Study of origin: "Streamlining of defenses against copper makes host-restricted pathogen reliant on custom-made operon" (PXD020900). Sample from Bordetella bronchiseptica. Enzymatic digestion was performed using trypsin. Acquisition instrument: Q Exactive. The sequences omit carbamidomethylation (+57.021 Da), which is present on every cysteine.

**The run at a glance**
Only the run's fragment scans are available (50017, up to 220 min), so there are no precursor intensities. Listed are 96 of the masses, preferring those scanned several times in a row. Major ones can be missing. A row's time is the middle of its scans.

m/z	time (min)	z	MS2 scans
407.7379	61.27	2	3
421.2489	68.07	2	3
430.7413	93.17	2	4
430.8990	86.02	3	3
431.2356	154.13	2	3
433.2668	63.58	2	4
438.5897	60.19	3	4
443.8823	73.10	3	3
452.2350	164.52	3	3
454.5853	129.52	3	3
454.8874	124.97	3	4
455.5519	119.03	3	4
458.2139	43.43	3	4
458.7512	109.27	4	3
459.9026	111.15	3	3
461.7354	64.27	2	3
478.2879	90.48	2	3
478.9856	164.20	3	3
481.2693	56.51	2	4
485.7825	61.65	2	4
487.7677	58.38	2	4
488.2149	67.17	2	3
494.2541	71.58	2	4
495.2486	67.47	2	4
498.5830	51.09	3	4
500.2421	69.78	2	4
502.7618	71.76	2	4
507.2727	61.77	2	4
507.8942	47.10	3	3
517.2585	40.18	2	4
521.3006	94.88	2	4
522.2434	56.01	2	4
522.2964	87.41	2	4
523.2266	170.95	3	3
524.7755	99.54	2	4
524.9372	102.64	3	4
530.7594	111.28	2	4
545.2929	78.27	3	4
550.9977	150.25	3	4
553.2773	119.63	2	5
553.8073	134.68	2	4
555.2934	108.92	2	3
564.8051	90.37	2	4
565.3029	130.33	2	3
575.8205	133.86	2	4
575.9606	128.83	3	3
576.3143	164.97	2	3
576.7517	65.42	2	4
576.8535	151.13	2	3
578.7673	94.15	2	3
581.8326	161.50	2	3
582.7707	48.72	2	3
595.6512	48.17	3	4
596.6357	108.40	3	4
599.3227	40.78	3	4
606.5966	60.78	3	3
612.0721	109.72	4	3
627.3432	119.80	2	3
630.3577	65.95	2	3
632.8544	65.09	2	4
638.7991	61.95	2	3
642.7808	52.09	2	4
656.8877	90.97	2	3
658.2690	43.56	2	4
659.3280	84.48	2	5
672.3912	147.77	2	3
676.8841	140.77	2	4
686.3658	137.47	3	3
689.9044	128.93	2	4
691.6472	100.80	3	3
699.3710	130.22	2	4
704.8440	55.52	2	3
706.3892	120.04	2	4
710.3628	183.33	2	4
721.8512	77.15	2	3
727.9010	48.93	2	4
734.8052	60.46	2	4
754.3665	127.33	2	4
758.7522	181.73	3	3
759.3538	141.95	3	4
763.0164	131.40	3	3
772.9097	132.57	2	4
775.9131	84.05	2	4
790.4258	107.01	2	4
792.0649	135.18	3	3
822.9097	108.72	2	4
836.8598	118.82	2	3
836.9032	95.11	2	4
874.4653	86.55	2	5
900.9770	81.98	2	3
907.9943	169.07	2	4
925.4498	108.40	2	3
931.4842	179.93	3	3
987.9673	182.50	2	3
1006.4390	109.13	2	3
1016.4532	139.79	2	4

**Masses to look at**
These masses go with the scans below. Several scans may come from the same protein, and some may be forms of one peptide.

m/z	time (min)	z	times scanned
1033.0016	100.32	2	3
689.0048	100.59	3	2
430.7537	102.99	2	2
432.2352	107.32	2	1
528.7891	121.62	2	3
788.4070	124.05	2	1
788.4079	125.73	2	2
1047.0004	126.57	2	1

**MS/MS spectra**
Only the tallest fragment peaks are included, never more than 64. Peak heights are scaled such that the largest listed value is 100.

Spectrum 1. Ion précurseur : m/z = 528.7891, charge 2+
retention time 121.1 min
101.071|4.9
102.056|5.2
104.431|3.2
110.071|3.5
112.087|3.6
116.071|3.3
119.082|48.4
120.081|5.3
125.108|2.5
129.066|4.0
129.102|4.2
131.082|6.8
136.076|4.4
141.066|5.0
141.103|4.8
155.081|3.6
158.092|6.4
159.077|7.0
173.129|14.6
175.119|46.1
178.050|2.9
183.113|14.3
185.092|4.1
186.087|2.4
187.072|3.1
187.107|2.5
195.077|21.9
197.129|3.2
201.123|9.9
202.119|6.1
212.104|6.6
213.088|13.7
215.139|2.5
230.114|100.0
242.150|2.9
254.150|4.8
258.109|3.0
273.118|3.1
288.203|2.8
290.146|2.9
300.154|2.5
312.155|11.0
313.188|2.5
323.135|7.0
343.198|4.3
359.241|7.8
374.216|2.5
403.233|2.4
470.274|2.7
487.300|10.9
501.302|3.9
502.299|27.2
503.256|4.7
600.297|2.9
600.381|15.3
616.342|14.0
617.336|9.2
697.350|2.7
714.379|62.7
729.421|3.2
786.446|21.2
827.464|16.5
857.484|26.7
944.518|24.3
Assigned peaks: 175.119 y1+ | 290.146 y2+ | 403.233 y3+ | 502.299 y4+ | 714.379 y6+ | 827.464 y7+ | 230.114 b2+ | 343.198 b3+ | 158.092 y1-NH3+ | 273.118 y2-NH3+ | 600.297 y5-NH3+ | 697.350 y6-NH3+ | 212.104 b2-H2O+ | 213.088 b2-NH3+ | 202.119 a2+ | 242.150 int(QI) | 312.155 int(PDV) | 101.071 Imm-Q | 112.087 Imm-R-NH3
Candidates: {"TQIPDVIDR": "99%"}
From: Nitrite/sulfite reductase, 4Fe-4S iron-sulfur cluster-binding domain protein (L490_0144, A0ABR4RL92)

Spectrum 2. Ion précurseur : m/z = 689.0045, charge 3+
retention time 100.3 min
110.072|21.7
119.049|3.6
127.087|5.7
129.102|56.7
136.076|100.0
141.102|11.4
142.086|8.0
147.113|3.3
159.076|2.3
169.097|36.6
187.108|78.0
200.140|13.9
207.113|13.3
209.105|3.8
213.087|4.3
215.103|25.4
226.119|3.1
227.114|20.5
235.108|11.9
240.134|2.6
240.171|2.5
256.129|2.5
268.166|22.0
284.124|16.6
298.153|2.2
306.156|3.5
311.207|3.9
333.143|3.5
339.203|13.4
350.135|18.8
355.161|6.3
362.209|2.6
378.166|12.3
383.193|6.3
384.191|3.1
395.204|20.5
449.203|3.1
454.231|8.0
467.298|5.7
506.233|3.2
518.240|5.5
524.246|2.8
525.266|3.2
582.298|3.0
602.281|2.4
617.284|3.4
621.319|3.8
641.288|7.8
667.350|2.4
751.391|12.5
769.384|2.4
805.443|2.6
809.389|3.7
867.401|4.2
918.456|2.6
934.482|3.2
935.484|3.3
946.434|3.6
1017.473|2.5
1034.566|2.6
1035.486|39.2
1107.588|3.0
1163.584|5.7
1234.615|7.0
Assigned peaks: 227.114 y2+ | 298.153 y3+ | 395.204 y4+ | 524.246 y5+ | 867.401 y8+ | 1035.486 y10+ | 1163.584 y11+ | 582.298 y11++ | 1234.615 y12+ | 667.350 y13++ | 751.391 y15++ | 215.103 b2+ | 378.166 b3+ | 449.203 b4+ | 209.105 y2-H2O+ | 506.233 y5-H2O+ | 1017.473 y10-H2O+ | 187.108 a2+ | 141.102 int(PA-CO) | 169.097 int(PA) | 200.140 int(AK) | 207.113 int(YA-CO) | 213.087 int(DP) | 235.108 int(YA) | 256.129 int(PAS) | 268.166 int(PAV) | 284.124 int(ADP) | 306.156 int(PAH) | 339.203 int(PAVA) | 350.135 int(YAD) | 355.161 int(QEP) | 383.193 int(DPAV) | 384.191 int(PASQ) | 467.298 int(PAVAK) | 641.288 int(PASQQE) | 110.072 Imm-H | 136.076 Imm-Y
Candidates: {"DVYADPAVAKPASQQEPAHA": "99%"}
From: Nitrite/sulfite reductase, 4Fe-4S iron-sulfur cluster-binding domain protein (L490_0144, A0ABR4RL92)
Further peaks fit a co-eluting peptide: TGDKAEIDAKVEALSTASQK/3 at m/z 688.03, with 147.113 y1+ | 159.076 b2+ | 602.281 b6+ | 621.319 y6+ | 805.443 y8+ | 934.482 y9+

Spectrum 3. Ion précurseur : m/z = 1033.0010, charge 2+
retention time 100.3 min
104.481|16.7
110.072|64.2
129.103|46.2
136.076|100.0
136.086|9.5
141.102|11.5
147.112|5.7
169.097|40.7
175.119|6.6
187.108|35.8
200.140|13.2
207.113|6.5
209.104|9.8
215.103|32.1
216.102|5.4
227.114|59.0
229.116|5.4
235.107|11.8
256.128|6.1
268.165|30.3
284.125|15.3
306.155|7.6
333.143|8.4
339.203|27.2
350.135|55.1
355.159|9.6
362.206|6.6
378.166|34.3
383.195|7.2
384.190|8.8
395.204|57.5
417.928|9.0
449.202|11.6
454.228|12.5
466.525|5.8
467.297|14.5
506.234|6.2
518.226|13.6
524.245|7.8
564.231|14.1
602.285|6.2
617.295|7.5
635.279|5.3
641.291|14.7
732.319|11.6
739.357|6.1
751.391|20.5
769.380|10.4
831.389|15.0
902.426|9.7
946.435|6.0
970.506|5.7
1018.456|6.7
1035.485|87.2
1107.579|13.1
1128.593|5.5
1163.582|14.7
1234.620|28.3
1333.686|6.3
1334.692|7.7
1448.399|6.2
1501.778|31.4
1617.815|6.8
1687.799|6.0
Same neutral mass as scan 2, in a different charge state and at about the same time. Recurring here: scan 2's b4+, y2+, y4+, y5+, y10+, y11+, y12+ and y15++.
Assigned peaks: 227.114 y2+ | 395.204 y4+ | 524.245 y5+ | 1035.485 y10+ | 1163.582 y11+ | 1234.620 y12+ | 1333.686 y13+ | 1501.778 y15+ | 751.391 y15++ | 215.103 b2+ | 378.166 b3+ | 449.202 b4+ | 564.231 b5+ | 732.319 b7+ | 831.389 b8+ | 902.426 b9+ | 209.104 y2-H2O+ | 506.234 y5-H2O+ | 635.279 y6-NH3+ | 1018.456 y10-NH3+ | 187.108 a2+ | 141.102 int(PA-CO) | 169.097 int(PA) | 200.140 int(AK) | 207.113 int(YA-CO) | 235.107 int(YA) | 256.128 int(PAS) | 268.165 int(PAV) | 284.125 int(ADP) | 306.155 int(PAH) | 339.203 int(PAVA) | 350.135 int(YAD) | 355.159 int(QEP) | 383.195 int(DPAV) | 384.190 int(PASQ) | 467.297 int(PAVAK) | 641.291 int(PASQQE) | 110.072 Imm-H | 136.076 Imm-Y | 1334.692 y13+ iso1
Candidates: {"DVYADPAVAKPASQQEPAHA": "99%"}
From: Nitrite/sulfite reductase, 4Fe-4S iron-sulfur cluster-binding domain protein (L490_0144, A0ABR4RL92)

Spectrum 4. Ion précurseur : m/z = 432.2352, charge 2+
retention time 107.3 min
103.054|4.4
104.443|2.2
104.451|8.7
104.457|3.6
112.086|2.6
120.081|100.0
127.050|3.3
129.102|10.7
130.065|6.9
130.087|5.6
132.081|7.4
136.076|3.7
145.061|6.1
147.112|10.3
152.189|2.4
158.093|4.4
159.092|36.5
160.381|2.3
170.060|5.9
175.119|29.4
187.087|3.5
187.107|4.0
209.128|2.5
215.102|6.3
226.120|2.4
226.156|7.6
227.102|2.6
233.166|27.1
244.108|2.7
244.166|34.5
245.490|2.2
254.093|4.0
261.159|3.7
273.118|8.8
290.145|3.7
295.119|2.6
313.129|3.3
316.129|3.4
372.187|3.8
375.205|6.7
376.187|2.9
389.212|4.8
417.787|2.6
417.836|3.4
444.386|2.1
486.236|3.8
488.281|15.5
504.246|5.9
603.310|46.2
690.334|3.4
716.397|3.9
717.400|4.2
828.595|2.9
Assigned peaks: 175.119 y1+ | 290.145 y2+ | 389.212 y3+ | 488.281 y4+ | 603.310 y5+ | 716.397 y6+ | 261.159 b2+ | 376.187 b3+ | 158.093 y1-NH3+ | 273.118 y2-NH3+ | 372.187 y3-NH3+ | 233.166 a2+ | 187.107 int(DV-CO) | 215.102 int(DV) | 112.086 Imm-R-NH3 | 120.081 Imm-F
Candidates: {"FIDVVDR": "99%"}
From: Nitrite/sulfite reductase, 4Fe-4S iron-sulfur cluster-binding domain protein (L490_0144, A0ABR4RL92)

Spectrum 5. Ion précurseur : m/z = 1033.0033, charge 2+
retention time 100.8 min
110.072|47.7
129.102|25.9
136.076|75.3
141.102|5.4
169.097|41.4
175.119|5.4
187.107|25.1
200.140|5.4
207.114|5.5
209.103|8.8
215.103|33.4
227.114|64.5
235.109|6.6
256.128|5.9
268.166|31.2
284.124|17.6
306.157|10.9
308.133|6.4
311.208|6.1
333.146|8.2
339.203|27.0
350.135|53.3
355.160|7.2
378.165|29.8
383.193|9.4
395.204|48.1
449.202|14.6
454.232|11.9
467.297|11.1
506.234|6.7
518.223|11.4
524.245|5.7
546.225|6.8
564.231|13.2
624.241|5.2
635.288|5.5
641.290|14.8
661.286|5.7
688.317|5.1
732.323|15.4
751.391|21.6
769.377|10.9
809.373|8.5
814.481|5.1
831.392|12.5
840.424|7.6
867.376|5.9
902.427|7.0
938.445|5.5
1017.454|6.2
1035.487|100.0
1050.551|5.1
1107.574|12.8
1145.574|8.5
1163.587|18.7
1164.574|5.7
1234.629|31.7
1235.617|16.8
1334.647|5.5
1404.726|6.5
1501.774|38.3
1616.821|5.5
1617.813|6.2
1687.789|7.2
Same neutral mass as scan 2, in a different charge state. Recurring here: that scan's b4+, y2+, y4+, y5+, y10+, y11+, y12+ and y15++.
Assigned peaks: 227.114 y2+ | 395.204 y4+ | 524.245 y5+ | 938.445 y9+ | 1035.487 y10+ | 1163.587 y11+ | 1234.629 y12+ | 1404.726 y14+ | 1501.774 y15+ | 751.391 y15++ | 1616.821 y16+ | 215.103 b2+ | 378.165 b3+ | 449.202 b4+ | 564.231 b5+ | 661.286 b6+ | 732.323 b7+ | 831.392 b8+ | 902.427 b9+ | 209.103 y2-H2O+ | 506.234 y5-H2O+ | 635.288 y6-NH3+ | 1145.574 y11-H2O+ | 546.225 b5-H2O+ | 187.107 a2+ | 141.102 int(PA-CO) | 169.097 int(PA) | 200.140 int(AK) | 207.114 int(YA-CO) | 235.109 int(YA) | 256.128 int(PAS) | 268.166 int(PAV) | 284.124 int(ADP) | 306.157 int(PAH) | 339.203 int(PAVA) | 350.135 int(YAD) | 355.160 int(QEP) | 383.193 int(DPAV) | 467.297 int(PAVAK) | 641.290 int(PASQQE) | 110.072 Imm-H | 136.076 Imm-Y | 1617.813 y16+ iso1
Candidates: {"DVYADPAVAKPASQQEPAHA": "99%"}
From: Nitrite/sulfite reductase, 4Fe-4S iron-sulfur cluster-binding domain protein (L490_0144, A0ABR4RL92)

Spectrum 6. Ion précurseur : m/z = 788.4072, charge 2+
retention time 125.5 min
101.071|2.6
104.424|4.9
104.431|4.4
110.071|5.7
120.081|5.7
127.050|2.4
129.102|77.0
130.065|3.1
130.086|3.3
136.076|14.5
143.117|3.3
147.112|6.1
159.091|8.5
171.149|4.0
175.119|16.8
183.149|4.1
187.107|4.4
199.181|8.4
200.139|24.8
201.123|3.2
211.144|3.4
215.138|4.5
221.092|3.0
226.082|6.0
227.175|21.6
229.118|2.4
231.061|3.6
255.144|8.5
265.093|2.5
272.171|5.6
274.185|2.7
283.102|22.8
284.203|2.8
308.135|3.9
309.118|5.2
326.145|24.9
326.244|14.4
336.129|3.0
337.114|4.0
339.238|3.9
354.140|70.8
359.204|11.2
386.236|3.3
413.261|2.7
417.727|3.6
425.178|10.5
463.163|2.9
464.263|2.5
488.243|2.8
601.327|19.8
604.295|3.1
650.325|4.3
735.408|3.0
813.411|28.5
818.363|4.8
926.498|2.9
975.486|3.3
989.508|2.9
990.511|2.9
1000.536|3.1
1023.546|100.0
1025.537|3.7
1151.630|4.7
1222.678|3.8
Assigned peaks: 175.119 y1+ | 272.171 y2+ | 359.204 y3+ | 488.243 y4+ | 601.327 y5+ | 813.411 y7+ | 926.498 y8+ | 1023.546 y9+ | 1151.630 y10+ | 1222.678 y11+ | 226.082 b2+ | 283.102 b3+ | 354.140 b4+ | 425.178 b5+ | 650.325 b7+ | 975.486 b10+ | 255.144 y2-NH3+ | 265.093 b3-H2O+ | 336.129 b4-H2O+ | 337.114 b4-NH3+ | 326.145 a4+ | 183.149 int(PL-CO) | 200.139 int(AK) | 201.123 int(DL-CO) | 211.144 int(PL) | 229.118 int(DL) | 339.238 int(KPL) | 101.071 Imm-Q
Candidates: {"(-17.03)-QNGAAKPLPDLESPR": "99%"}
From: Nitrite/sulfite reductase, 4Fe-4S iron-sulfur cluster-binding domain protein (L490_0144, A0ABR4RL92)

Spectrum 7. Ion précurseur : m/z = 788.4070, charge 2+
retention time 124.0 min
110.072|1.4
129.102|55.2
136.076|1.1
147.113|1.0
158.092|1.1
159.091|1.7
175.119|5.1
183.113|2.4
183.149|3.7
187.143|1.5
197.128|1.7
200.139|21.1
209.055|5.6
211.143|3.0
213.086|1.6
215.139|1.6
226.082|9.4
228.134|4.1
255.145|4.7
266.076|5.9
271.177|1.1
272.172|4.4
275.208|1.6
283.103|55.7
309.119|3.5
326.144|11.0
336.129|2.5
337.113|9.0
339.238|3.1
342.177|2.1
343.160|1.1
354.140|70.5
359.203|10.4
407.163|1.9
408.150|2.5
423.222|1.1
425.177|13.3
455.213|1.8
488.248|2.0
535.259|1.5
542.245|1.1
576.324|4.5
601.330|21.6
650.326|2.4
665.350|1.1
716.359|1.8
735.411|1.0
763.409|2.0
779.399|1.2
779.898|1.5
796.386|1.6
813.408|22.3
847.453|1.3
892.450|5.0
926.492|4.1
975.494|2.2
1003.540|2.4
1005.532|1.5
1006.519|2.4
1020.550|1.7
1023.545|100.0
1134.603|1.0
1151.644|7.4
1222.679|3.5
The same precursor as scan 6. Shared peaks include scan 6's y3+, y4+, y5+, y7+, y8+, y9+, y10+ and y11+.
Assigned peaks: 175.119 y1+ | 272.172 y2+ | 359.203 y3+ | 488.248 y4+ | 601.330 y5+ | 716.359 y6+ | 813.408 y7+ | 926.492 y8+ | 1023.545 y9+ | 1151.644 y10+ | 576.324 y10++ | 1222.679 y11+ | 226.082 b2+ | 283.103 b3+ | 354.140 b4+ | 425.177 b5+ | 650.326 b7+ | 763.409 b8+ | 975.494 b10+ | 158.092 y1-NH3+ | 255.145 y2-NH3+ | 342.177 y3-NH3+ | 796.386 y7-NH3+ | 1005.532 y9-H2O+ | 1006.519 y9-NH3+ | 1134.603 y10-NH3+ | 209.055 b2-NH3+ | 266.076 b3-NH3+ | 336.129 b4-H2O+ | 337.113 b4-NH3+ | 407.163 b5-H2O+ | 408.150 b5-NH3+ | 535.259 b6-H2O+ | 326.144 a4+ | 735.411 a8+ | 779.399 precursor-H2O++ | 779.898 precursor-NH3++ | 183.149 int(PL-CO) | 200.139 int(AK) | 211.143 int(PL) | 213.086 int(PD) | 271.177 int(AAK) | 339.238 int(KPL) | 423.222 int(PLPD) | 455.213 int(PDLE) | 542.245 int(PDLES) | 665.350 int(PLPDLE)
Candidates: {"(-17.03)-QNGAAKPLPDLESPR": "99%"}
From: Nitrite/sulfite reductase, 4Fe-4S iron-sulfur cluster-binding domain protein (L490_0144, A0ABR4RL92)

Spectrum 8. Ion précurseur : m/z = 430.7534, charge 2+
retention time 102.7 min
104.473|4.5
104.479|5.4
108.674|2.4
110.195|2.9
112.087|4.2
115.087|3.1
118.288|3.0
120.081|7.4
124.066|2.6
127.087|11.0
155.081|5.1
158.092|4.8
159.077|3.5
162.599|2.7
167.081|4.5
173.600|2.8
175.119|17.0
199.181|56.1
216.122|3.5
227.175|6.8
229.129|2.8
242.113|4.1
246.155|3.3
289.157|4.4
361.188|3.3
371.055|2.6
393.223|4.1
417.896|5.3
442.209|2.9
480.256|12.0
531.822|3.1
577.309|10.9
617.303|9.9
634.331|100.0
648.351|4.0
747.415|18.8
Assigned peaks: 175.119 y1+ | 246.155 y2+ | 393.223 y3+ | 480.256 y4+ | 577.309 y5+ | 289.157 y5++ | 634.331 y6+ | 747.415 y7+ | 227.175 b2+ | 158.092 y1-NH3+ | 229.129 y2-NH3+ | 617.303 y6-NH3+ | 199.181 a2+ | 127.087 int(GP-CO) | 155.081 int(GP) | 242.113 int(GPS) | 112.087 Imm-R-NH3 | 120.081 Imm-F
Candidates: {"IIGPSFAR": "99%"}
From: Nitrite/sulfite reductase, 4Fe-4S iron-sulfur cluster-binding domain protein (L490_0144, A0ABR4RL92)

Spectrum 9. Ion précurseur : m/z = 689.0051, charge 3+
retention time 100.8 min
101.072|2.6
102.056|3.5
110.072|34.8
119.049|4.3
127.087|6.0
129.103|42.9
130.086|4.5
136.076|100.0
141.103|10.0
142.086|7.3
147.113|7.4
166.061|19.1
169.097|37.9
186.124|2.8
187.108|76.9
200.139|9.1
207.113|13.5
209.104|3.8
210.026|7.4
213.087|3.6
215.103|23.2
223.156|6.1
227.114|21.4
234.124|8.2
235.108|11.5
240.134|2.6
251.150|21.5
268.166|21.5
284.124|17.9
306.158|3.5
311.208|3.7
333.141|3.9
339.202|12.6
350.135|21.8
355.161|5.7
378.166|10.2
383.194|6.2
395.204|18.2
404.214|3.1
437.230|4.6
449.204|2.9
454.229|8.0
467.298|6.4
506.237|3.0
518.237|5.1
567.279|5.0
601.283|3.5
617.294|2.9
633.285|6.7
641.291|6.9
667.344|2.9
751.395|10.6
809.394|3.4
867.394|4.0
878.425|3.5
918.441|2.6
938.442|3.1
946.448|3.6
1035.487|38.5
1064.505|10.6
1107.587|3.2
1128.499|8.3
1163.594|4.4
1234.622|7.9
Same neutral mass as scan 5, at another charge and at about the same time. The peaks in common include that scan's b4+, y2+, y4+, y9+, y10+, y11+, y12+ and y15++.
Assigned peaks: 227.114 y2+ | 395.204 y4+ | 867.394 y8+ | 938.442 y9+ | 1035.487 y10+ | 1163.594 y11+ | 1234.622 y12+ | 667.344 y13++ | 751.395 y15++ | 215.103 b2+ | 378.166 b3+ | 449.204 b4+ | 209.104 y2-H2O+ | 506.237 y5-H2O+ | 187.108 a2+ | 141.103 int(PA-CO) | 169.097 int(PA) | 200.139 int(AK) | 207.113 int(YA-CO) | 213.087 int(DP) | 235.108 int(YA) | 268.166 int(PAV) | 284.124 int(ADP) | 306.158 int(PAH) | 339.202 int(PAVA) | 350.135 int(YAD) | 355.161 int(QEP) | 383.194 int(DPAV) | 467.298 int(PAVAK) | 641.291 int(PASQQE) | 101.072 Imm-Q | 102.056 Imm-E | 110.072 Imm-H | 136.076 Imm-Y
Candidates: {"DVYADPAVAKPASQQEPAHA": "99%"}
From: Nitrite/sulfite reductase, 4Fe-4S iron-sulfur cluster-binding domain protein (L490_0144, A0ABR4RL92)
Further peaks fit a co-eluting peptide: IHWM(+15.99)EVYAGEK/2 at m/z 689.83, with 147.113 y1+ | 251.150 b2+ | 404.214 y4+ | 437.230 b3+ | 567.279 y5+ | 1128.499 y9+

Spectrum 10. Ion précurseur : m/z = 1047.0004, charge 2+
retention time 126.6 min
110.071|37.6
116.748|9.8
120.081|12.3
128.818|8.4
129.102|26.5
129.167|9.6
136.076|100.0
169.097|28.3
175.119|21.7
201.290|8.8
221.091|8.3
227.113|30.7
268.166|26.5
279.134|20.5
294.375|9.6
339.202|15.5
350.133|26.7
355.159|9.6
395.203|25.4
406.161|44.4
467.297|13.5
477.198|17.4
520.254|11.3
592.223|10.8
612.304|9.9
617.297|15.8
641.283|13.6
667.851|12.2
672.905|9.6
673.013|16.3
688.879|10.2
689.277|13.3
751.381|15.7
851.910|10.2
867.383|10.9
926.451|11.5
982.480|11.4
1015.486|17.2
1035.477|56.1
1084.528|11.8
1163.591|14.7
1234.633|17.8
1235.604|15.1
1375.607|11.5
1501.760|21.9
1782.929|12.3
Compared with scan 9, the neutral mass is about 27.99 Da heavier. Shared peaks include that scan's y2+, y4+, y8+, y10+, y11+, y12+ and y15++. Moved by the same mass: scan 9's b3+ to 406.161, b4+ to 477.198.
Assigned peaks: 227.113 y2+ | 395.203 y4+ | 867.383 y8+ | 1035.477 y10+ | 1163.591 y11+ | 1234.633 y12+ | 1501.760 y15+ | 751.381 y15++ | 406.161 b3+ | 477.198 b4+ | 592.223 b5+ | 689.277 b6+ | 169.097 int(PA) | 268.166 int(PAV) | 339.202 int(PAVA) | 350.133 int(YAD) | 355.159 int(QEP) | 467.297 int(PAVAK) | 641.283 int(PASQQE) | 110.071 Imm-H | 136.076 Imm-Y
Candidates: {"(+27.99)-DVYADPAVAKPASQQEPAHA": "90%"}
From: Nitrite/sulfite reductase, 4Fe-4S iron-sulfur cluster-binding domain protein (L490_0144, A0ABR4RL92)

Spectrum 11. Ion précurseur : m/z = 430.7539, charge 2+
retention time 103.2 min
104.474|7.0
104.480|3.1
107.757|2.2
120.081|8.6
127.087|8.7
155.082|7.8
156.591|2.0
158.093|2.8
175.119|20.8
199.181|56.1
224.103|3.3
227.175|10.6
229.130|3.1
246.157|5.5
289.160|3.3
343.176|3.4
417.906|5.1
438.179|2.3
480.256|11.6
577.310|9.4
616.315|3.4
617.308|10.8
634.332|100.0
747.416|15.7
The same precursor as scan 8. The peaks in common include that scan's b2+, y1+, y2+, y4+, y5+, y5++, y6+ and y7+.
Assigned peaks: 175.119 y1+ | 246.157 y2+ | 480.256 y4+ | 577.310 y5+ | 289.160 y5++ | 634.332 y6+ | 747.416 y7+ | 227.175 b2+ | 158.093 y1-NH3+ | 229.130 y2-NH3+ | 616.315 y6-H2O+ | 617.308 y6-NH3+ | 199.181 a2+ | 127.087 int(GP-CO) | 155.082 int(GP) | 120.081 Imm-F
Candidates: {"IIGPSFAR": "99%"}
From: Nitrite/sulfite reductase, 4Fe-4S iron-sulfur cluster-binding domain protein (L490_0144, A0ABR4RL92)

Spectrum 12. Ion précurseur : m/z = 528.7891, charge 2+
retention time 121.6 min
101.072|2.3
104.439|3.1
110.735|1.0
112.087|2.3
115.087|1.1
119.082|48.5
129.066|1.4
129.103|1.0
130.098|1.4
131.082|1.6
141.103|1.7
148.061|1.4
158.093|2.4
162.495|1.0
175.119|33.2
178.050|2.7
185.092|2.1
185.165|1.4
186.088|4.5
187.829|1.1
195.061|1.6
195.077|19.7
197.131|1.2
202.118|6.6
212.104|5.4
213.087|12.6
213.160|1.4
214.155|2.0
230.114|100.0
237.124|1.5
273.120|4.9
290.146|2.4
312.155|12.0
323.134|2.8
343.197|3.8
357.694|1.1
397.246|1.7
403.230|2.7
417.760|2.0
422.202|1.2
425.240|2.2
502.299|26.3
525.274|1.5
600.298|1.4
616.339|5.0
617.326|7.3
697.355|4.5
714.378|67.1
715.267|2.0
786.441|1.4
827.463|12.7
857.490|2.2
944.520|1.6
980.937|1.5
Same precursor as scan 1. Recurring here: that scan's b2+, b3+, y1+, y2+, y3+, y4+, y6+ and y7+.
Assigned peaks: 175.119 y1+ | 290.146 y2+ | 403.230 y3+ | 502.299 y4+ | 617.326 y5+ | 714.378 y6+ | 357.694 y6++ | 827.463 y7+ | 230.114 b2+ | 343.197 b3+ | 158.093 y1-NH3+ | 273.120 y2-NH3+ | 600.298 y5-NH3+ | 697.355 y6-NH3+ | 212.104 b2-H2O+ | 213.087 b2-NH3+ | 202.118 a2+ | 185.165 int(VI-CO) | 213.160 int(VI) | 312.155 int(PDV) | 425.240 int(IPDV) | 101.072 Imm-Q | 112.087 Imm-R-NH3
Candidates: {"TQIPDVIDR": "99%"}
From: Nitrite/sulfite reductase, 4Fe-4S iron-sulfur cluster-binding domain protein (L490_0144, A0ABR4RL92)

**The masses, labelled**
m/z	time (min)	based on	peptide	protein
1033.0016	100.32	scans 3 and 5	DVYADPAVAKPASQQEPAHA	Nitrite/sulfite reductase, 4Fe-4S iron-sulfur cluster-binding domain protein (A0ABR4RL92)
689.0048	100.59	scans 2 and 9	DVYADPAVAKPASQQEPAHA	Nitrite/sulfite reductase, 4Fe-4S iron-sulfur cluster-binding domain protein (A0ABR4RL92)
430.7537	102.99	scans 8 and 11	IIGPSFAR	Nitrite/sulfite reductase, 4Fe-4S iron-sulfur cluster-binding domain protein (A0ABR4RL92)
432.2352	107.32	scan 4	FIDVVDR	Nitrite/sulfite reductase, 4Fe-4S iron-sulfur cluster-binding domain protein (A0ABR4RL92)
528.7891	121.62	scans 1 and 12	TQIPDVIDR	Nitrite/sulfite reductase, 4Fe-4S iron-sulfur cluster-binding domain protein (A0ABR4RL92)
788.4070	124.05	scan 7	(-17.03)-QNGAAKPLPDLESPR	Nitrite/sulfite reductase, 4Fe-4S iron-sulfur cluster-binding domain protein (A0ABR4RL92)
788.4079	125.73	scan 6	(-17.03)-QNGAAKPLPDLESPR	Nitrite/sulfite reductase, 4Fe-4S iron-sulfur cluster-binding domain protein (A0ABR4RL92)
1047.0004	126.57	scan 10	(+27.99)-DVYADPAVAKPASQQEPAHA	Nitrite/sulfite reductase, 4Fe-4S iron-sulfur cluster-binding domain protein (A0ABR4RL92)

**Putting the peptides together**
- Scans 1, 2, 3, 4, 5, 6, 7, 8, 9, 10, 11 and 12: 5 peptides of Nitrite/sulfite reductase, 4Fe-4S iron-sulfur cluster-binding domain protein (L490_0144, A0ABR4RL92). These scans cover residues 491-505, 514-530, 546-552 and 561-580 of its 580 residues.